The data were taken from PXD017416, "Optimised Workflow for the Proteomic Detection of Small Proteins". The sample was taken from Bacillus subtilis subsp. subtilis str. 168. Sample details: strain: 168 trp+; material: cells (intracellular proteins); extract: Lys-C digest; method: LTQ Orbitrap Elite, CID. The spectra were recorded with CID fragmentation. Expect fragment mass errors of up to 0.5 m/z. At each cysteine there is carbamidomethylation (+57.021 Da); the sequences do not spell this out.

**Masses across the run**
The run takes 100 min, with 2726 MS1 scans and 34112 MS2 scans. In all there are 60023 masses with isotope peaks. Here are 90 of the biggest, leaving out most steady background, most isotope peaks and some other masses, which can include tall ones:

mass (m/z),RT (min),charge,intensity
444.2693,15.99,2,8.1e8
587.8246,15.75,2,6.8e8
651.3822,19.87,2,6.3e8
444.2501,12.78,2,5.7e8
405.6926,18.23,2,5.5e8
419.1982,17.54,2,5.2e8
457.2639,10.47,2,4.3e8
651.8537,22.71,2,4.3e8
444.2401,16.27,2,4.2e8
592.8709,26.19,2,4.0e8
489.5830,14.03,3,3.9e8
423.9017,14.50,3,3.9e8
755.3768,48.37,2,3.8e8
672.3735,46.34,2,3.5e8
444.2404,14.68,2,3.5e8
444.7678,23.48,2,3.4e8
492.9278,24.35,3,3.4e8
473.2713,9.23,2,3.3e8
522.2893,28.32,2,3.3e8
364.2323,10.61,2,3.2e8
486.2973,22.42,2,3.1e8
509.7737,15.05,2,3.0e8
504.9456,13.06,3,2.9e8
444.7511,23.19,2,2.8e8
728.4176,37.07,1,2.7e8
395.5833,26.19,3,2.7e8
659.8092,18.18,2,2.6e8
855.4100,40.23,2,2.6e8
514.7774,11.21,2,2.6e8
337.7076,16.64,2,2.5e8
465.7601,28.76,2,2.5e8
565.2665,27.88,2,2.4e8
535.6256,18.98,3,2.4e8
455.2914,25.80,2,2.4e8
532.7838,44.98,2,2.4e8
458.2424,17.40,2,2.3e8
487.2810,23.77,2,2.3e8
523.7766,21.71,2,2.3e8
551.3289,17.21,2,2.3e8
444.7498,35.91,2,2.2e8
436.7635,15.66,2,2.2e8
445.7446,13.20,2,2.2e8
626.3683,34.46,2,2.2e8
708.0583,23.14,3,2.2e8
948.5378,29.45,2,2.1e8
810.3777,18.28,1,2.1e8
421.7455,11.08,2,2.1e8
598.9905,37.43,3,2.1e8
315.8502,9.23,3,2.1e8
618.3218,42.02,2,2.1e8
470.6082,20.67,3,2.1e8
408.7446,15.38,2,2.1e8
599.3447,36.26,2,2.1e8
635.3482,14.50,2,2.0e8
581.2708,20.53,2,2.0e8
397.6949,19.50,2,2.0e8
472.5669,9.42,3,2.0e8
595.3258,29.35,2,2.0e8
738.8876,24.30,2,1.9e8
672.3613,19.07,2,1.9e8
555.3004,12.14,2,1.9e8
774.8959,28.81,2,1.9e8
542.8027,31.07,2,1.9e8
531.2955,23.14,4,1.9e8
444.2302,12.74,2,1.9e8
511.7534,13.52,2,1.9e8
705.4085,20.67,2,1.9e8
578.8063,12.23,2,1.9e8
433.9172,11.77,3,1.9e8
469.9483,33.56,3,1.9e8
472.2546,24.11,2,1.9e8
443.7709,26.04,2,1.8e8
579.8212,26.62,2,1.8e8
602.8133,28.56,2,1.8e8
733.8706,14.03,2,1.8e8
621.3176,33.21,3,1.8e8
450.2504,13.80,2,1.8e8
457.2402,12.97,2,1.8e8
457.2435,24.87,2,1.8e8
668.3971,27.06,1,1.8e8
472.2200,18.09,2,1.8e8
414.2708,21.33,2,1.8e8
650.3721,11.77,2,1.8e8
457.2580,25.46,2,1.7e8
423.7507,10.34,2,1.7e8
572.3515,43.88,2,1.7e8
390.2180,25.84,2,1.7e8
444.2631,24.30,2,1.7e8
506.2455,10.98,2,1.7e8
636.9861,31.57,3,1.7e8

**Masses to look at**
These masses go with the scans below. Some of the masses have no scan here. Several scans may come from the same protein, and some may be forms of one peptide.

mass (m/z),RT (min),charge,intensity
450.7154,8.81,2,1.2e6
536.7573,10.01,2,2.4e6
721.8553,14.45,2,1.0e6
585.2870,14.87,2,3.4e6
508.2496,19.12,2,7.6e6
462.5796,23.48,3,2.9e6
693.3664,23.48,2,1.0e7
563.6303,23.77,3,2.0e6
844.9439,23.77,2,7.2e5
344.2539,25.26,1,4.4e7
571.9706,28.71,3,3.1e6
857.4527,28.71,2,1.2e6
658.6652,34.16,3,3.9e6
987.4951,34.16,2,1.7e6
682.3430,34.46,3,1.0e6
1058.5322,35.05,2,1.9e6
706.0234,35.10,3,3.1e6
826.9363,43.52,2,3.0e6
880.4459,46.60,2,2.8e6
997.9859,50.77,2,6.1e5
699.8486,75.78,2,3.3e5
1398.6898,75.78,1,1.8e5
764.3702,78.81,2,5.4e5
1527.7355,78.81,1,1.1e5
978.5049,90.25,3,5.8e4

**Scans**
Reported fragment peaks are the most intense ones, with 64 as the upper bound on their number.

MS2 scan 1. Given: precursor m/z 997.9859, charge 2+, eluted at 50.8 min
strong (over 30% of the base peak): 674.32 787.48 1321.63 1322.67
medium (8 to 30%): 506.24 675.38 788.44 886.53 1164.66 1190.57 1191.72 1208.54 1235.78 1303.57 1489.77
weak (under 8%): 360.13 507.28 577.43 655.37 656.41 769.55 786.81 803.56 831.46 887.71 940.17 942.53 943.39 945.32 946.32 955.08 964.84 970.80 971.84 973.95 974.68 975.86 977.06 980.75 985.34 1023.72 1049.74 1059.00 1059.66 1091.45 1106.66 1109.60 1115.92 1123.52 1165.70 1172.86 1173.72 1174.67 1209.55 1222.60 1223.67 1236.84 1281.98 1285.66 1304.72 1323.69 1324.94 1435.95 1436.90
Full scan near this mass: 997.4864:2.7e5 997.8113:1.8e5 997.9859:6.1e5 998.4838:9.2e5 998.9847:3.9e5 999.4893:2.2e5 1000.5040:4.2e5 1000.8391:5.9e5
Possible sequences:
* VSEDELSADYVIPAPFDK: 99%
Source protein: Bifunctional malic/malolactic enzyme (ytsJ, O34962)
What each peak is: y4 (506.24), y5 +A (577.43), y6 +P (674.32), y7 +I (787.48), y8 +V (886.53), y9 +Y (1049.74), y10 +D (1164.66), y11 +A (1235.78), y12 +S (1322.67), b8 (831.46), b9 +D (946.32), b10 +Y (1109.60), b11 +V (1208.54), b12 +I (1321.63), b14 +PA (1489.77), y6-H2O (656.41), y7-H2O (769.55), b6-H2O (655.37), b10-H2O (1091.45), b11-H2O (1190.57), b12-H2O (1303.57), y4 13C (507.28), y6 13C (675.38), y7 13C (788.44), y8 13C (887.71), y10 13C (1165.70), b11-H2O 13C (1191.72), b11 13C (1209.55), y11 13C (1236.84), y12 13C (1323.69)

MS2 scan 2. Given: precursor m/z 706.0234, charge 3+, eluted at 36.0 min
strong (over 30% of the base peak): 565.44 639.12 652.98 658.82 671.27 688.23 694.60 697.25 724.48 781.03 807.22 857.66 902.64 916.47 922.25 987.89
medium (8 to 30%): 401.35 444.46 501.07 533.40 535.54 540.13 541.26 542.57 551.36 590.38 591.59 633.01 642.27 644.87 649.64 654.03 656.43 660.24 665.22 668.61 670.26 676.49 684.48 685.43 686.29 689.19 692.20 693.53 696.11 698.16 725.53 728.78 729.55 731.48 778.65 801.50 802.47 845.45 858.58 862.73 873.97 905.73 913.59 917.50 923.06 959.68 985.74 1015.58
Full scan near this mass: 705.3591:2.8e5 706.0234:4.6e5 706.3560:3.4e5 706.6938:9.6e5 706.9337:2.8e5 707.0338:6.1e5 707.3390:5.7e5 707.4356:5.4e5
Possible sequences:
* AAMETGVARITVDPEEVAEK: 99%
Source protein: Bifunctional malic/malolactic enzyme (ytsJ, O34962)
What each peak is: y7 (801.50), y8 +D (916.47), y9 +V (1015.58), y12^2 +RIT (693.53), y14^2 +VA (778.65), y15^2 +G (807.22), y16^2 +T (857.66), y17^2 +E (922.25), y18^2 +M (987.89), b7 (660.24), b8 +A (731.48), b9^2 +R (444.46), b10^2 +I (501.07), b11^2 +T (551.36), b19^2 (985.74), b13^2 or y18^3 (658.82), y7 13C (802.47), y8 13C (917.50)

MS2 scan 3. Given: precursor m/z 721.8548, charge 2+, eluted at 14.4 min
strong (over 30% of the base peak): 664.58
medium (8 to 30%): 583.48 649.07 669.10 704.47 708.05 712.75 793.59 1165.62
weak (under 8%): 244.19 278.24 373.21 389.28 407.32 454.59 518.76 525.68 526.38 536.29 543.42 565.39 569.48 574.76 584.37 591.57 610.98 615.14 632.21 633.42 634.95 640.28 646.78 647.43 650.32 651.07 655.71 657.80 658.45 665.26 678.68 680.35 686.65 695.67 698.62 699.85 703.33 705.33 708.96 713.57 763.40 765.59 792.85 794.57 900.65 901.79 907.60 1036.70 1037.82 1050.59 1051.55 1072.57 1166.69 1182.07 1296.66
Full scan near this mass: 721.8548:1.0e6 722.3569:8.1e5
Possible sequences:
* DVRATHINEEMK: 99%
Source protein: Bifunctional malic/malolactic enzyme (ytsJ, O34962)
What each peak is: y2 +MK (278.24), y3 +E (407.32), y4 +E (536.29), y6 +IN (763.40), y7 +H (900.65), y9 +AT (1072.57), y11^2 +VR (664.58), b6 (680.35), b7 +I (793.59), b8 +N (907.60), b9 +E (1036.70), b10 +E (1165.62), b10^2 (583.48), b11 +M (1296.66), b11^2 (649.07), y3-H2O (389.28), y5-NH3 (633.42), a7 (765.59), p-H2O^2 (712.75), b7 13C (794.57), b9 13C (1037.82), b10 13C (1166.69)

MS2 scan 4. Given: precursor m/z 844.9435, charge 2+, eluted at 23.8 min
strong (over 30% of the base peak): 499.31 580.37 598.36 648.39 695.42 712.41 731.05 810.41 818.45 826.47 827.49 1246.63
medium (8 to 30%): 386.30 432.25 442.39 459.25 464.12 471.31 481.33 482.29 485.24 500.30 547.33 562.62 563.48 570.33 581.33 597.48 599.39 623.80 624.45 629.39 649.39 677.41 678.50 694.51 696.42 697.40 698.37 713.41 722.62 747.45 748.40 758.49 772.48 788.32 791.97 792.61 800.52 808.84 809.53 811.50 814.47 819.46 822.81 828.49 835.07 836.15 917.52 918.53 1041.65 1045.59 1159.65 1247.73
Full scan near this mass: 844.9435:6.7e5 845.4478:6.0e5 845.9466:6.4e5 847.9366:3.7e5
Possible sequences:
* LDTISNQVAVTDERK: 99%
Source protein: Probable amino-acid-binding protein YxeM (yxeM, P54952)
What each peak is: y3 +ERK (432.25), y4 +D (547.33), y5 +T (648.39), y6 +V (747.45), y7 +A (818.45), y8 +V (917.52), y8^2 (459.25), y9 +Q (1045.59), y10 +N (1159.65), y10^2 (580.37), y11 +S (1246.63), y11^2 (623.80), y13^2 +TI (731.05), b7 (772.48), b10 +VAV (1041.65), p-H2O^2 (836.15), y5 13C (649.39), y6 13C (748.40), y7 13C (819.46), y8 13C (918.53), y11 13C (1247.73)

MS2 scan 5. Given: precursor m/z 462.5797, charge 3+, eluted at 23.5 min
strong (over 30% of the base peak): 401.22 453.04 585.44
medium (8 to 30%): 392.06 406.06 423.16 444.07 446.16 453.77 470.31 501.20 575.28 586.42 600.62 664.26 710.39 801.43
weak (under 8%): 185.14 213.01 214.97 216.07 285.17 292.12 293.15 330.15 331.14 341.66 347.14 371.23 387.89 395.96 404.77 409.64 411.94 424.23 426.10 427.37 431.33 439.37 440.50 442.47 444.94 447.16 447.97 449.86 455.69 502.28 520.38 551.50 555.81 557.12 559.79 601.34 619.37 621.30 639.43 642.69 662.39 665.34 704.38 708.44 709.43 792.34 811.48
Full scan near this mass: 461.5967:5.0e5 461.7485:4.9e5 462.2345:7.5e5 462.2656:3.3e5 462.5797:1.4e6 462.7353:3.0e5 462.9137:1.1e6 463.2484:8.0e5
Possible sequences:
* RITVDPEEVAEK: 99%
Source protein: Bifunctional malic/malolactic enzyme (ytsJ, O34962)
What each peak is: y3 +AEK (347.14), y4 +V (446.16), y5 +E (575.28), y6 +E (704.38), y7 +P (801.43), y7^2 (401.22), b3 +RIT (371.23), b4 +V (470.31), b5 +D (585.44), b6^2 +P (341.66), b7 +E (811.48), b7^2 (406.06), b10^2 +EVA (555.81), y3-NH3 (330.15), b5 13C (586.42)

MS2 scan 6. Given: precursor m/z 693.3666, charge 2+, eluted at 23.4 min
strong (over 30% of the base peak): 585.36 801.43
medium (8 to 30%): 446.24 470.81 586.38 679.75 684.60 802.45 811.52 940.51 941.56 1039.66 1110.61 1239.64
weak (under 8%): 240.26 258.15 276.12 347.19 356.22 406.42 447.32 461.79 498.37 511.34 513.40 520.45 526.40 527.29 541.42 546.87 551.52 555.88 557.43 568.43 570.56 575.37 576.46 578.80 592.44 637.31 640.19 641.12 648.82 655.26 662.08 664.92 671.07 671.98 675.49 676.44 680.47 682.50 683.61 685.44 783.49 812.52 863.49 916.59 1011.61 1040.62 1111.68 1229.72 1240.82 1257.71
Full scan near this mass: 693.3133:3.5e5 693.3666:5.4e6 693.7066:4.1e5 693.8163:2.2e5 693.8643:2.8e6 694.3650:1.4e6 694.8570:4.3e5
Same neutral mass as scan 5, in a different charge state and at about the same time. Shared peaks include scan 5's b5, b7, b10^2, y3, y4, y5 and y7.
Possible sequences:
* RITVDPEEVAEK: 99%
Source protein: Bifunctional malic/malolactic enzyme (ytsJ, O34962)
What each peak is: y2 +EK (276.12), y3 +A (347.19), y4 +V (446.24), y5 +E (575.37), y7 +PE (801.43), b5 (585.36), b7 +PE (811.52), b8 +E (940.51), b8^2 (470.81), b9 +V (1039.66), b9^2 (520.45), b10 +A (1110.61), b10^2 (555.88), b11 +E (1239.64), y2-H2O (258.15), b5-NH3 (568.43), p-H2O^2 (684.60), y4 13C (447.32), y5 13C (576.46), b5 13C (586.38), y7 13C (802.45), b7 13C (812.52), b8 13C (941.56), b9 13C (1040.62), b10 13C (1111.68), b11 13C (1240.82)

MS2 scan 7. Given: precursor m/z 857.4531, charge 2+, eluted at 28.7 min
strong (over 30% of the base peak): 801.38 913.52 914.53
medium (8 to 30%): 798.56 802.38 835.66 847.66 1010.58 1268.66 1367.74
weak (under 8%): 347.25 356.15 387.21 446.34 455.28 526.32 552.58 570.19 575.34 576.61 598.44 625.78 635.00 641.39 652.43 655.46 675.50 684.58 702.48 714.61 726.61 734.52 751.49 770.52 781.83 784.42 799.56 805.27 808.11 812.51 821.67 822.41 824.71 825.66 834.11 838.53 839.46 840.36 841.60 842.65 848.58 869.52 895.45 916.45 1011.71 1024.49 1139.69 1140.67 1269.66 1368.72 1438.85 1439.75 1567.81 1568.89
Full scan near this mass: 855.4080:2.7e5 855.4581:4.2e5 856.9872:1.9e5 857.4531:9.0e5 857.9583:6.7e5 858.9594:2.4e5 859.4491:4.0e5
Relative to scan 6, this peptide measures about 328.17 Da heavier. Recurring here: that scan's y3, y4, y5 and y7. Shifted by that mass: that scan's b5 to 913.52 (b9 here), b7 to 1139.69 (b11 here), b8 to 1268.66 (b12 here), b9 to 1367.74 (b13 here), b11 to 1567.81 (b15 here).
Possible sequences:
* TGVARITVDPEEVAEK: 99%
Source protein: Bifunctional malic/malolactic enzyme (ytsJ, O34962)
What each peak is: y3 +AEK (347.25), y4 +V (446.34), y5 +E (575.34), y7 +PE (801.38), y8 +D (916.45), b6 (598.44), b8 +TV (798.56), b9 +D (913.52), b10 +P (1010.58), b11 +E (1139.69), b12 +E (1268.66), b13 +V (1367.74), b15 +AE (1567.81), b9-H2O (895.45), a8 (770.52), b8 13C (799.56), y7 13C (802.38), b9 13C (914.53), b10 13C (1011.71), b11 13C (1140.67), b12 13C (1269.66), b15 13C (1568.89)

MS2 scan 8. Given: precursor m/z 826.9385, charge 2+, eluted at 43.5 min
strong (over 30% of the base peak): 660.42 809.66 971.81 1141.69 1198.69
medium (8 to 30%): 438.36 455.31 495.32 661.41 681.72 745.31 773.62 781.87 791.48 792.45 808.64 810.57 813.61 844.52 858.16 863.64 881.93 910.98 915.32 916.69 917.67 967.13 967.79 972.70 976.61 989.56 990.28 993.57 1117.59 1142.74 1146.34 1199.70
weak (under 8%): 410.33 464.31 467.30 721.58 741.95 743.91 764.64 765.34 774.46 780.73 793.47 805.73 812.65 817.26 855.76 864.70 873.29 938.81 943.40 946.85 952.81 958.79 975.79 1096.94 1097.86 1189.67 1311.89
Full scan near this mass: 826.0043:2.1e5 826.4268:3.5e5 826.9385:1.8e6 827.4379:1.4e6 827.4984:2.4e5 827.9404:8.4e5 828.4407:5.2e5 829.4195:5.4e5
Possible sequences:
* GLGNIGPEAALPVMEGK: 99%
Source protein: Bifunctional malic/malolactic enzyme (ytsJ, O34962)
What each peak is: y4 (464.31), y6 +PV (660.42), y7 +L (773.62), y8 +A (844.52), y11 +PEA (1141.69), y12 +G (1198.69), y13 +I (1311.89), y15^2 +GN (741.95), b5 (455.31), b9 (809.66), b11 +AL (993.57), b13 +PV (1189.67), b5-NH3 (438.36), b6-NH3 (495.32), b9-H2O (791.48), b11-NH3 (976.61), y6 13C (661.41), y7 13C (774.46), b9 13C (810.57), y11 13C (1142.74), y12 13C (1199.70)

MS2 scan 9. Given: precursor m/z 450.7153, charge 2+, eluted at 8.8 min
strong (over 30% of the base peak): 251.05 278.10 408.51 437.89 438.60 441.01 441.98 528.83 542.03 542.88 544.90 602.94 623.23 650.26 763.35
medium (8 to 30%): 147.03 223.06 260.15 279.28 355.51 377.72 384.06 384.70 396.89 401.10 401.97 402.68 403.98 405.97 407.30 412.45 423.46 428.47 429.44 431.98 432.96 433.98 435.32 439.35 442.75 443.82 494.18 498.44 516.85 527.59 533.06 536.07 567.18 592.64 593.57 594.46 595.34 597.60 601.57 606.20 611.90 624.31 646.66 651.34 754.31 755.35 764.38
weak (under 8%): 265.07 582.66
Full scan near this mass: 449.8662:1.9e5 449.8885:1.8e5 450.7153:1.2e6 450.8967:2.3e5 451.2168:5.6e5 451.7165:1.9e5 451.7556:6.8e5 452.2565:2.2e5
Compared with scan 3, this peptide measures about 542.28 Da lighter. Shared peaks include that scan's y2, y3 and y6. Shifted by that mass: that scan's b7 to 251.05 (b2 here), b9 to 494.18 (b4 here), b10 to 623.23 (b5 here), b11 to 754.31 (b6 here).
Possible sequences:
* HINEEMK: 99%
Source protein: Bifunctional malic/malolactic enzyme (ytsJ, O34962)
What each peak is: y1 +K (147.03), y2 +M (278.10), y3 +E (407.30), y5 +NE (650.26), y6 +I (763.35), b2 +HI (251.05), b4 +NE (494.18), b5 +E (623.23), b6 +M (754.31), y2-H2O (260.15), b5-NH3 (606.20), a2 (223.06), p-H2O^2 (441.98), b5 13C (624.31), y5 13C (651.34), b6 13C (755.35), y6 13C (764.38)

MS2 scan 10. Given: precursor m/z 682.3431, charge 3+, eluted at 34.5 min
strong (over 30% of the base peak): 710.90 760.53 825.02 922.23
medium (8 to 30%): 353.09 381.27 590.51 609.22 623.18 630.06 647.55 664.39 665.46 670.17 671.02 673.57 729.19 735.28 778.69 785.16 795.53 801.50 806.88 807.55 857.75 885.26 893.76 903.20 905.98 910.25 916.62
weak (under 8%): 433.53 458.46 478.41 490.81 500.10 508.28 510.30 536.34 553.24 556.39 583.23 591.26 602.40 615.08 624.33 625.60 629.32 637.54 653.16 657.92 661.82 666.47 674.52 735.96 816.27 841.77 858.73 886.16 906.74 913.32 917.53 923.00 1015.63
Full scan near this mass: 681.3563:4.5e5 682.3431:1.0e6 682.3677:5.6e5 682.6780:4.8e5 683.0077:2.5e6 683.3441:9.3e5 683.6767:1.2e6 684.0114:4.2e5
Relative to scan 2, this peptide measures about 71.04 Da lighter. Shared peaks include scan 2's y7, y8, y9, y14^2, y15^2, y16^2 and y17^2.
Possible sequences:
* AMETGVARITVDPEEVAEK: 99%
Source protein: Bifunctional malic/malolactic enzyme (ytsJ, O34962)
What each peak is: y7 (801.50), y8 +D (916.62), y9 +V (1015.63), y9^2 (508.28), y13^2 (729.19), y14^2 +V (778.69), y15^2 +G (806.88), y16^2 +T (857.75), y17^2 +E (922.23), b8 (816.27), b12^2 (623.18), b14^2 +PE (735.96), y8 13C (917.53)

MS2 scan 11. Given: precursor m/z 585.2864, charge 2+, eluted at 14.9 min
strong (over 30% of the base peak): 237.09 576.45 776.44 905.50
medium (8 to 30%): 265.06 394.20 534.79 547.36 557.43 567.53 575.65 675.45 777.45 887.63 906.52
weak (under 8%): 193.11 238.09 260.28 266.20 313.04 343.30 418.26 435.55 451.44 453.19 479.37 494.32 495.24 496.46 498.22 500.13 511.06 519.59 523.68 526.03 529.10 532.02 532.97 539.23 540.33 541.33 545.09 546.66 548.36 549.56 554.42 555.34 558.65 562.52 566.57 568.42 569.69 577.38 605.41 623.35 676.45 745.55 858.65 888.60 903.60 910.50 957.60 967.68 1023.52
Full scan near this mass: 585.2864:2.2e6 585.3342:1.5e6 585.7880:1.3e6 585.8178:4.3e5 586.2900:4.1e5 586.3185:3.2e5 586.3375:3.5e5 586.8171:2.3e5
Possible sequences:
* TYETQEGTLK: 99%
Source protein: Probable amino-acid-binding protein YxeM (yxeM, P54952)
What each peak is: y2 +LK (260.28), y4 +GT (418.26), y5 +E (547.36), y6 +Q (675.45), y7 +T (776.44), y8 +E (905.50), y9^2 +Y (534.79), b2 +TY (265.06), b3 +E (394.20), b4 +T (495.24), b5 +Q (623.35), b8 +EGT (910.50), b9 +L (1023.52), y3-H2O (343.30), a2 (237.09), p-H2O^2 (576.45), y5 13C (548.36), y6 13C (676.45), y7 13C (777.45), y8 13C (906.52)

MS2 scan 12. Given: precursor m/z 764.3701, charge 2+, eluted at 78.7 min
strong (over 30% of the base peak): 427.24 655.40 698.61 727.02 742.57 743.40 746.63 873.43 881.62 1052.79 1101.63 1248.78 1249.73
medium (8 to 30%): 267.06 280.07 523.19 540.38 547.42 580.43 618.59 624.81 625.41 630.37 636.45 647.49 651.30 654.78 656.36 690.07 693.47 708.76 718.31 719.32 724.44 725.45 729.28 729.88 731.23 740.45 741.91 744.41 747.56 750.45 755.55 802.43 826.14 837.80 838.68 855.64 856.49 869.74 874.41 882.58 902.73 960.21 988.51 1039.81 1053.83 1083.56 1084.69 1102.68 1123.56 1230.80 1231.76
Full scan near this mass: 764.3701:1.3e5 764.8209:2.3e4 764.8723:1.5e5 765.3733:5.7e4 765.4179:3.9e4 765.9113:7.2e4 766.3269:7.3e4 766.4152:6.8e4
Possible sequences:
* ESSTAGNILDLFFGG: 99%
Source protein: Uncharacterized protein YpzJ (ypzJ, C0H447)
What each peak is: y3 +FGG (280.07), y4 +F (427.24), y5 +L (540.38), y6 +D (655.40), y8 +IL (881.62), y10 +GN (1052.79), y11 +A (1123.56), b7 (647.49), b9 +IL (873.43), b10 +D (988.51), b11 +L (1101.63), b12 +F (1248.78), y7-H2O (750.45), b7-NH3 (630.37), b8-NH3 (743.40), b9-H2O (855.64), b9-NH3 (856.49), b11-H2O (1083.56), b12-H2O (1230.80), p-H2O^2 (755.55), y6 13C (656.36), b8-NH3 13C (744.41), b9 13C (874.41), y8 13C (882.58), y10 13C (1053.83), b11-H2O 13C (1084.69), b11 13C (1102.68), b12-H2O 13C (1231.76), b12 13C (1249.73)

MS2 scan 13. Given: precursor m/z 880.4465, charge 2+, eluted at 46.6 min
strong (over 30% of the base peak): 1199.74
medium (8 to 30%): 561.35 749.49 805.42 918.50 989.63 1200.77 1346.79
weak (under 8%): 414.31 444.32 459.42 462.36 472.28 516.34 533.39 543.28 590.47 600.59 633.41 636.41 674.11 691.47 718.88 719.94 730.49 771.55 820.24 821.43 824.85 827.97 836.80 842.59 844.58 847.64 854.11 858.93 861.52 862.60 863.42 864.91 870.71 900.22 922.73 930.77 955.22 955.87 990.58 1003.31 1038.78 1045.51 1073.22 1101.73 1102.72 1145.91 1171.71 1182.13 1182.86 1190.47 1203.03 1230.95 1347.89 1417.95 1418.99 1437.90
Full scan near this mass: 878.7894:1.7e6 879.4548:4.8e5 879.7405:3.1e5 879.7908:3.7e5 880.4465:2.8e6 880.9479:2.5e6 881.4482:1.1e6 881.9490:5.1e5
Possible sequences:
* AGVDAFPIALNTNDVDK: 99%
Source protein: Bifunctional malic/malolactic enzyme (ytsJ, O34962)
What each peak is: y5 (590.47), y6 +T (691.47), y7 +N (805.42), y8 +L (918.50), y9 +A (989.63), y10 +I (1102.72), y11 +P (1199.74), y12 +F (1346.79), y13 +A (1417.95), b5 (414.31), b6 +F (561.35), b8 +PI (771.55), b9 +A (842.59), b6-H2O (543.28), a6 (533.39), y9 13C (990.58), y11 13C (1200.77), y12 13C (1347.89)

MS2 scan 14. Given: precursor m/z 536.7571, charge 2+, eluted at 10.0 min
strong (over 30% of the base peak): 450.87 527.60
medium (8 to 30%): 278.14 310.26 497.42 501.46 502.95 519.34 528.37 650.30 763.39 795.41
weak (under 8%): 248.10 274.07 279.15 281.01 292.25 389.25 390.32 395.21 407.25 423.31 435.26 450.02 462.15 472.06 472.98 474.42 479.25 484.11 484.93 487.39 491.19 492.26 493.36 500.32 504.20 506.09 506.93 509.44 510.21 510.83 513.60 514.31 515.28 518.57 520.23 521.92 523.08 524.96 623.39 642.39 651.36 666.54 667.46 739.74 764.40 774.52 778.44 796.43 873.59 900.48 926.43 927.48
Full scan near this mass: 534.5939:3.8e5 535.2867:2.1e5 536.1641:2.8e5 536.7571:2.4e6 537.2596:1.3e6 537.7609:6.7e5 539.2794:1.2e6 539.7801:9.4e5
Relative to scan 9, the neutral mass is about 172.08 Da heavier. Shared peaks include that scan's y2, y3, y5 and y6. Shifted by that mass: scan 9's b2 to 423.31 (b4 here), b5 to 795.41 (b7 here), b6 to 926.43 (b8 here).
Possible sequences:
* ATHINEEMK: 99%
Source protein: Bifunctional malic/malolactic enzyme (ytsJ, O34962)
What each peak is: y2 +MK (278.14), y3 +E (407.25), y5 +NE (650.30), y6 +I (763.39), y7 +H (900.48), y7^2 (450.87), y8^2 +T (501.46), b3 +ATH (310.26), b4 +I (423.31), b7 +NEE (795.41), b8 +M (926.43), y3-H2O (389.25), b3-H2O (292.25), b5-H2O (519.34), p-H2O^2 (527.60), y5 13C (651.36), y6 13C (764.40), b7 13C (796.43), b8 13C (927.48)

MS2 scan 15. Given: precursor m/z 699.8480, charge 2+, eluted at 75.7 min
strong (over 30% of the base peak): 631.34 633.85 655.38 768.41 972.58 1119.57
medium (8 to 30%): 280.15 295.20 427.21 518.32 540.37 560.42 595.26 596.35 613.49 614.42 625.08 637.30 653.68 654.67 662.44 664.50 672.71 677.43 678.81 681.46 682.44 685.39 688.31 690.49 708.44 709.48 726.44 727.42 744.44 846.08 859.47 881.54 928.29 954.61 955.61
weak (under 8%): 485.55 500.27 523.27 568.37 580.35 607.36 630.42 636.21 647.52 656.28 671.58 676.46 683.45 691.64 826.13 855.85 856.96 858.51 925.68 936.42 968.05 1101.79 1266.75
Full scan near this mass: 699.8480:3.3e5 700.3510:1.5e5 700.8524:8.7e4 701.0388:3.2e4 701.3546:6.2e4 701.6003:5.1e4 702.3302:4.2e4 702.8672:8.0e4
Relative to scan 12, this peptide measures about 129.04 Da lighter. Recurring here: that scan's y3, y4, y5, y6 and y8. Moved by the same mass: scan 12's b7 to 518.32 (b6 here), b9 to 744.44 (b8 here), b10 to 859.47 (b9 here), b11 to 972.58 (b10 here), b12 to 1119.57 (b11 here).
Possible sequences:
* SSTAGNILDLFFGG: 99%
Source protein: Uncharacterized protein YpzJ (ypzJ, C0H447)
What each peak is: y3 +FGG (280.15), y4 +F (427.21), y5 +L (540.37), y6 +D (655.38), y7 +L (768.41), y8 +I (881.54), b6 (518.32), b7 +I (631.34), b8 +L (744.44), b9 +D (859.47), b10 +L (972.58), b11 +F (1119.57), b12 +F (1266.75), y5-NH3 (523.27), y6-H2O (637.30), b6-H2O (500.27), b7-NH3 (614.42), b8-H2O (726.44), b8-NH3 (727.42), b10-H2O (954.61), b10-NH3 (955.61), y6 13C (656.28)

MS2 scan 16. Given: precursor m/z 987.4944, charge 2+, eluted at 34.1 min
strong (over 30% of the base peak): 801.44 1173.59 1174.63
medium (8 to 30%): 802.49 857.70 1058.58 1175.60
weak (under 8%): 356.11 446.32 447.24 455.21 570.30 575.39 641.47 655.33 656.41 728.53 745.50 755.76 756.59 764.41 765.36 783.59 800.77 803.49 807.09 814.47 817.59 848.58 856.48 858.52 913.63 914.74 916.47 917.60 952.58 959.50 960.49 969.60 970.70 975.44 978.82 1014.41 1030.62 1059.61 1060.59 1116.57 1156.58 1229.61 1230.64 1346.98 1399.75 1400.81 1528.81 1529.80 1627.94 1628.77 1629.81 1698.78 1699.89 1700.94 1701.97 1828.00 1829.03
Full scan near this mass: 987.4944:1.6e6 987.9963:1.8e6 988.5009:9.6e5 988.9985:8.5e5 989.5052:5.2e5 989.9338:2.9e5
Relative to scan 10, this peptide measures about 71.03 Da lighter. The peaks in common include that scan's y7, y8, y15^2 and y16^2. Shifted by that mass: scan 10's b8 to 745.50 (b7 here).
Possible sequences:
* METGVARITVDPEEVAEK: 99%
Source protein: Bifunctional malic/malolactic enzyme (ytsJ, O34962)
What each peak is: y4 (446.32), y5 +E (575.39), y7 +PE (801.44), y8 +D (916.47), y10 +TV (1116.57), y11 +I (1229.61), y15^2 (807.09), y16^2 +T (857.70), b7 (745.50), b8 +I (858.52), b9 +T (959.50), b10 +V (1058.58), b11 +D (1173.59), b13 +PE (1399.75), b14 +E (1528.81), b15 +V (1627.94), b16 +A (1698.78), b17 +E (1828.00), b7-NH3 (728.53), b11-NH3 (1156.58), a10 (1030.62), y7 13C (802.49), y8 13C (917.60), b10 13C (1059.61), b11 13C (1174.63), y11 13C (1230.64), b13 13C (1400.81), b14 13C (1529.80), b15 13C (1628.77), b16 13C (1699.89)

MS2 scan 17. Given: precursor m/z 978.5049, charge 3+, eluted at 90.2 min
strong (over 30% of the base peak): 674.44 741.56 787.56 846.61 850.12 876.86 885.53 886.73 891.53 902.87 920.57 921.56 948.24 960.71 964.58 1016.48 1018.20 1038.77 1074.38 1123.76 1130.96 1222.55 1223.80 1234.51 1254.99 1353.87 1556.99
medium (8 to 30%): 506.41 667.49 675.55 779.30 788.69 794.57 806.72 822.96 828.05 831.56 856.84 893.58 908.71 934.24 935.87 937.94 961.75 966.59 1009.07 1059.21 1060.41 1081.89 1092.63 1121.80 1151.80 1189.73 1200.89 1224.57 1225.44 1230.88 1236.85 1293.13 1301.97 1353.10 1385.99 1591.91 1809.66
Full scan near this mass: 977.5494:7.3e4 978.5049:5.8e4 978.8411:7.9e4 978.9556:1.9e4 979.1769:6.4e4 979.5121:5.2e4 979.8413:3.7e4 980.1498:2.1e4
Relative to scan 1, the neutral mass is about 938.54 Da heavier. Shared peaks include that scan's y4, y6 and y7.
Possible sequences:
* IAAVEAIASLVSEDELSADYVIPAPFDK: 90%
Source protein: Bifunctional malic/malolactic enzyme (ytsJ, O34962)
What each peak is: y4 (506.41), y6 +PA (674.44), y7 +I (787.56), b11 (1038.77), b13 +SE (1254.99), b16^2 +DEL (806.72), b17^2 +S (850.12), b18^2 +A (885.53), b21^2 +DYV (1074.38), b22^2 +I (1130.96), y15-H2O^2 (831.56), b10-H2O (921.56), b13-H2O (1236.85), b18-H2O^2 (876.86), b19-H2O^2 (934.24), b22-H2O^2 (1121.80), y6 13C (675.55), y7 13C (788.69)

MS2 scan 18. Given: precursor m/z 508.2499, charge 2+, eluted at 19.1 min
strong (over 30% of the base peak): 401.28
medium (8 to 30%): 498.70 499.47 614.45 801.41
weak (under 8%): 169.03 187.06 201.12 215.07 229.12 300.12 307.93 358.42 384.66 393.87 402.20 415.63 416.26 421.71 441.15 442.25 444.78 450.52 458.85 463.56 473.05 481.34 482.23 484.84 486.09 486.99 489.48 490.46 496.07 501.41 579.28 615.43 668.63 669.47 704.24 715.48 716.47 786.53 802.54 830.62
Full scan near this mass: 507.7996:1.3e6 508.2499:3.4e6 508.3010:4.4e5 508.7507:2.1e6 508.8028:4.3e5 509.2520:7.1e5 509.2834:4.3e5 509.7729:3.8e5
Relative to scan 5, this peptide measures about 370.23 Da lighter. Recurring here: that scan's y7 and y7^2. Shifted by that mass: scan 5's b5 to 215.07 (b2 here).
Possible sequences:
* VDPEEVAEK: 98%
Source protein: Bifunctional malic/malolactic enzyme (ytsJ, O34962)
What each peak is: y7 (801.41), y7^2 (401.28), y8^2 +D (458.85), b2 +VD (215.07), y7 13C (802.54)

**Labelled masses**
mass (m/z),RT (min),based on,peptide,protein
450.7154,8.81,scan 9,HINEEMK,ytsJ
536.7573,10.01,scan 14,ATHINEEMK,ytsJ
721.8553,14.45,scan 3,DVRATHINEEMK,ytsJ
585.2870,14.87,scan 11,TYETQEGTLK,yxeM
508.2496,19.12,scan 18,VDPEEVAEK,ytsJ
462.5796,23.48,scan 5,RITVDPEEVAEK,ytsJ
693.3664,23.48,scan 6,RITVDPEEVAEK,ytsJ
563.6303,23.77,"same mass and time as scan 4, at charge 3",LDTISNQVAVTDERK,yxeM
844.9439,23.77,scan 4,LDTISNQVAVTDERK,yxeM
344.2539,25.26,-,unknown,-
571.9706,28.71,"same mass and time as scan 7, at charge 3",TGVARITVDPEEVAEK,ytsJ
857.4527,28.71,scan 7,TGVARITVDPEEVAEK,ytsJ
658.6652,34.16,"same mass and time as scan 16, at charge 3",METGVARITVDPEEVAEK,ytsJ
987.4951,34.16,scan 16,METGVARITVDPEEVAEK,ytsJ
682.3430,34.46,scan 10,AMETGVARITVDPEEVAEK,ytsJ
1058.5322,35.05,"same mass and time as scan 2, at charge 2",AAMETGVARITVDPEEVAEK,ytsJ
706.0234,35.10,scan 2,AAMETGVARITVDPEEVAEK,ytsJ
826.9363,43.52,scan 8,GLGNIGPEAALPVMEGK,ytsJ
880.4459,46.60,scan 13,AGVDAFPIALNTNDVDK,ytsJ
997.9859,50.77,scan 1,VSEDELSADYVIPAPFDK,ytsJ
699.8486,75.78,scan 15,SSTAGNILDLFFGG,ypzJ
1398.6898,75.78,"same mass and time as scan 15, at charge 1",SSTAGNILDLFFGG,ypzJ
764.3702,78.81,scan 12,ESSTAGNILDLFFGG,ypzJ
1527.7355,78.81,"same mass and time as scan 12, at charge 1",ESSTAGNILDLFFGG,ypzJ
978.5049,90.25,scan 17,IAAVEAIASLVSEDELSADYVIPAPFDK,ytsJ

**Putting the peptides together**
- Scans 1, 2, 3, 5, 6, 7, 8, 9, 10, 13, 14, 16, 17 and 18: 13 peptides of Bifunctional malic/malolactic enzyme (ytsJ, O34962). These scans cover residues 75-91, 99-115, 330-369 and 382-401 of its 410 residues.
- Scans 4 and 11: 2 peptides of Probable amino-acid-binding protein YxeM (yxeM, P54952). These scans cover residues 92-106 and 167-176 of its 264 residues.
- Scans 12 and 15: 2 peptides of Uncharacterized protein YpzJ (ypzJ, C0H447). These scans cover residues 54-68 of its 68 residues.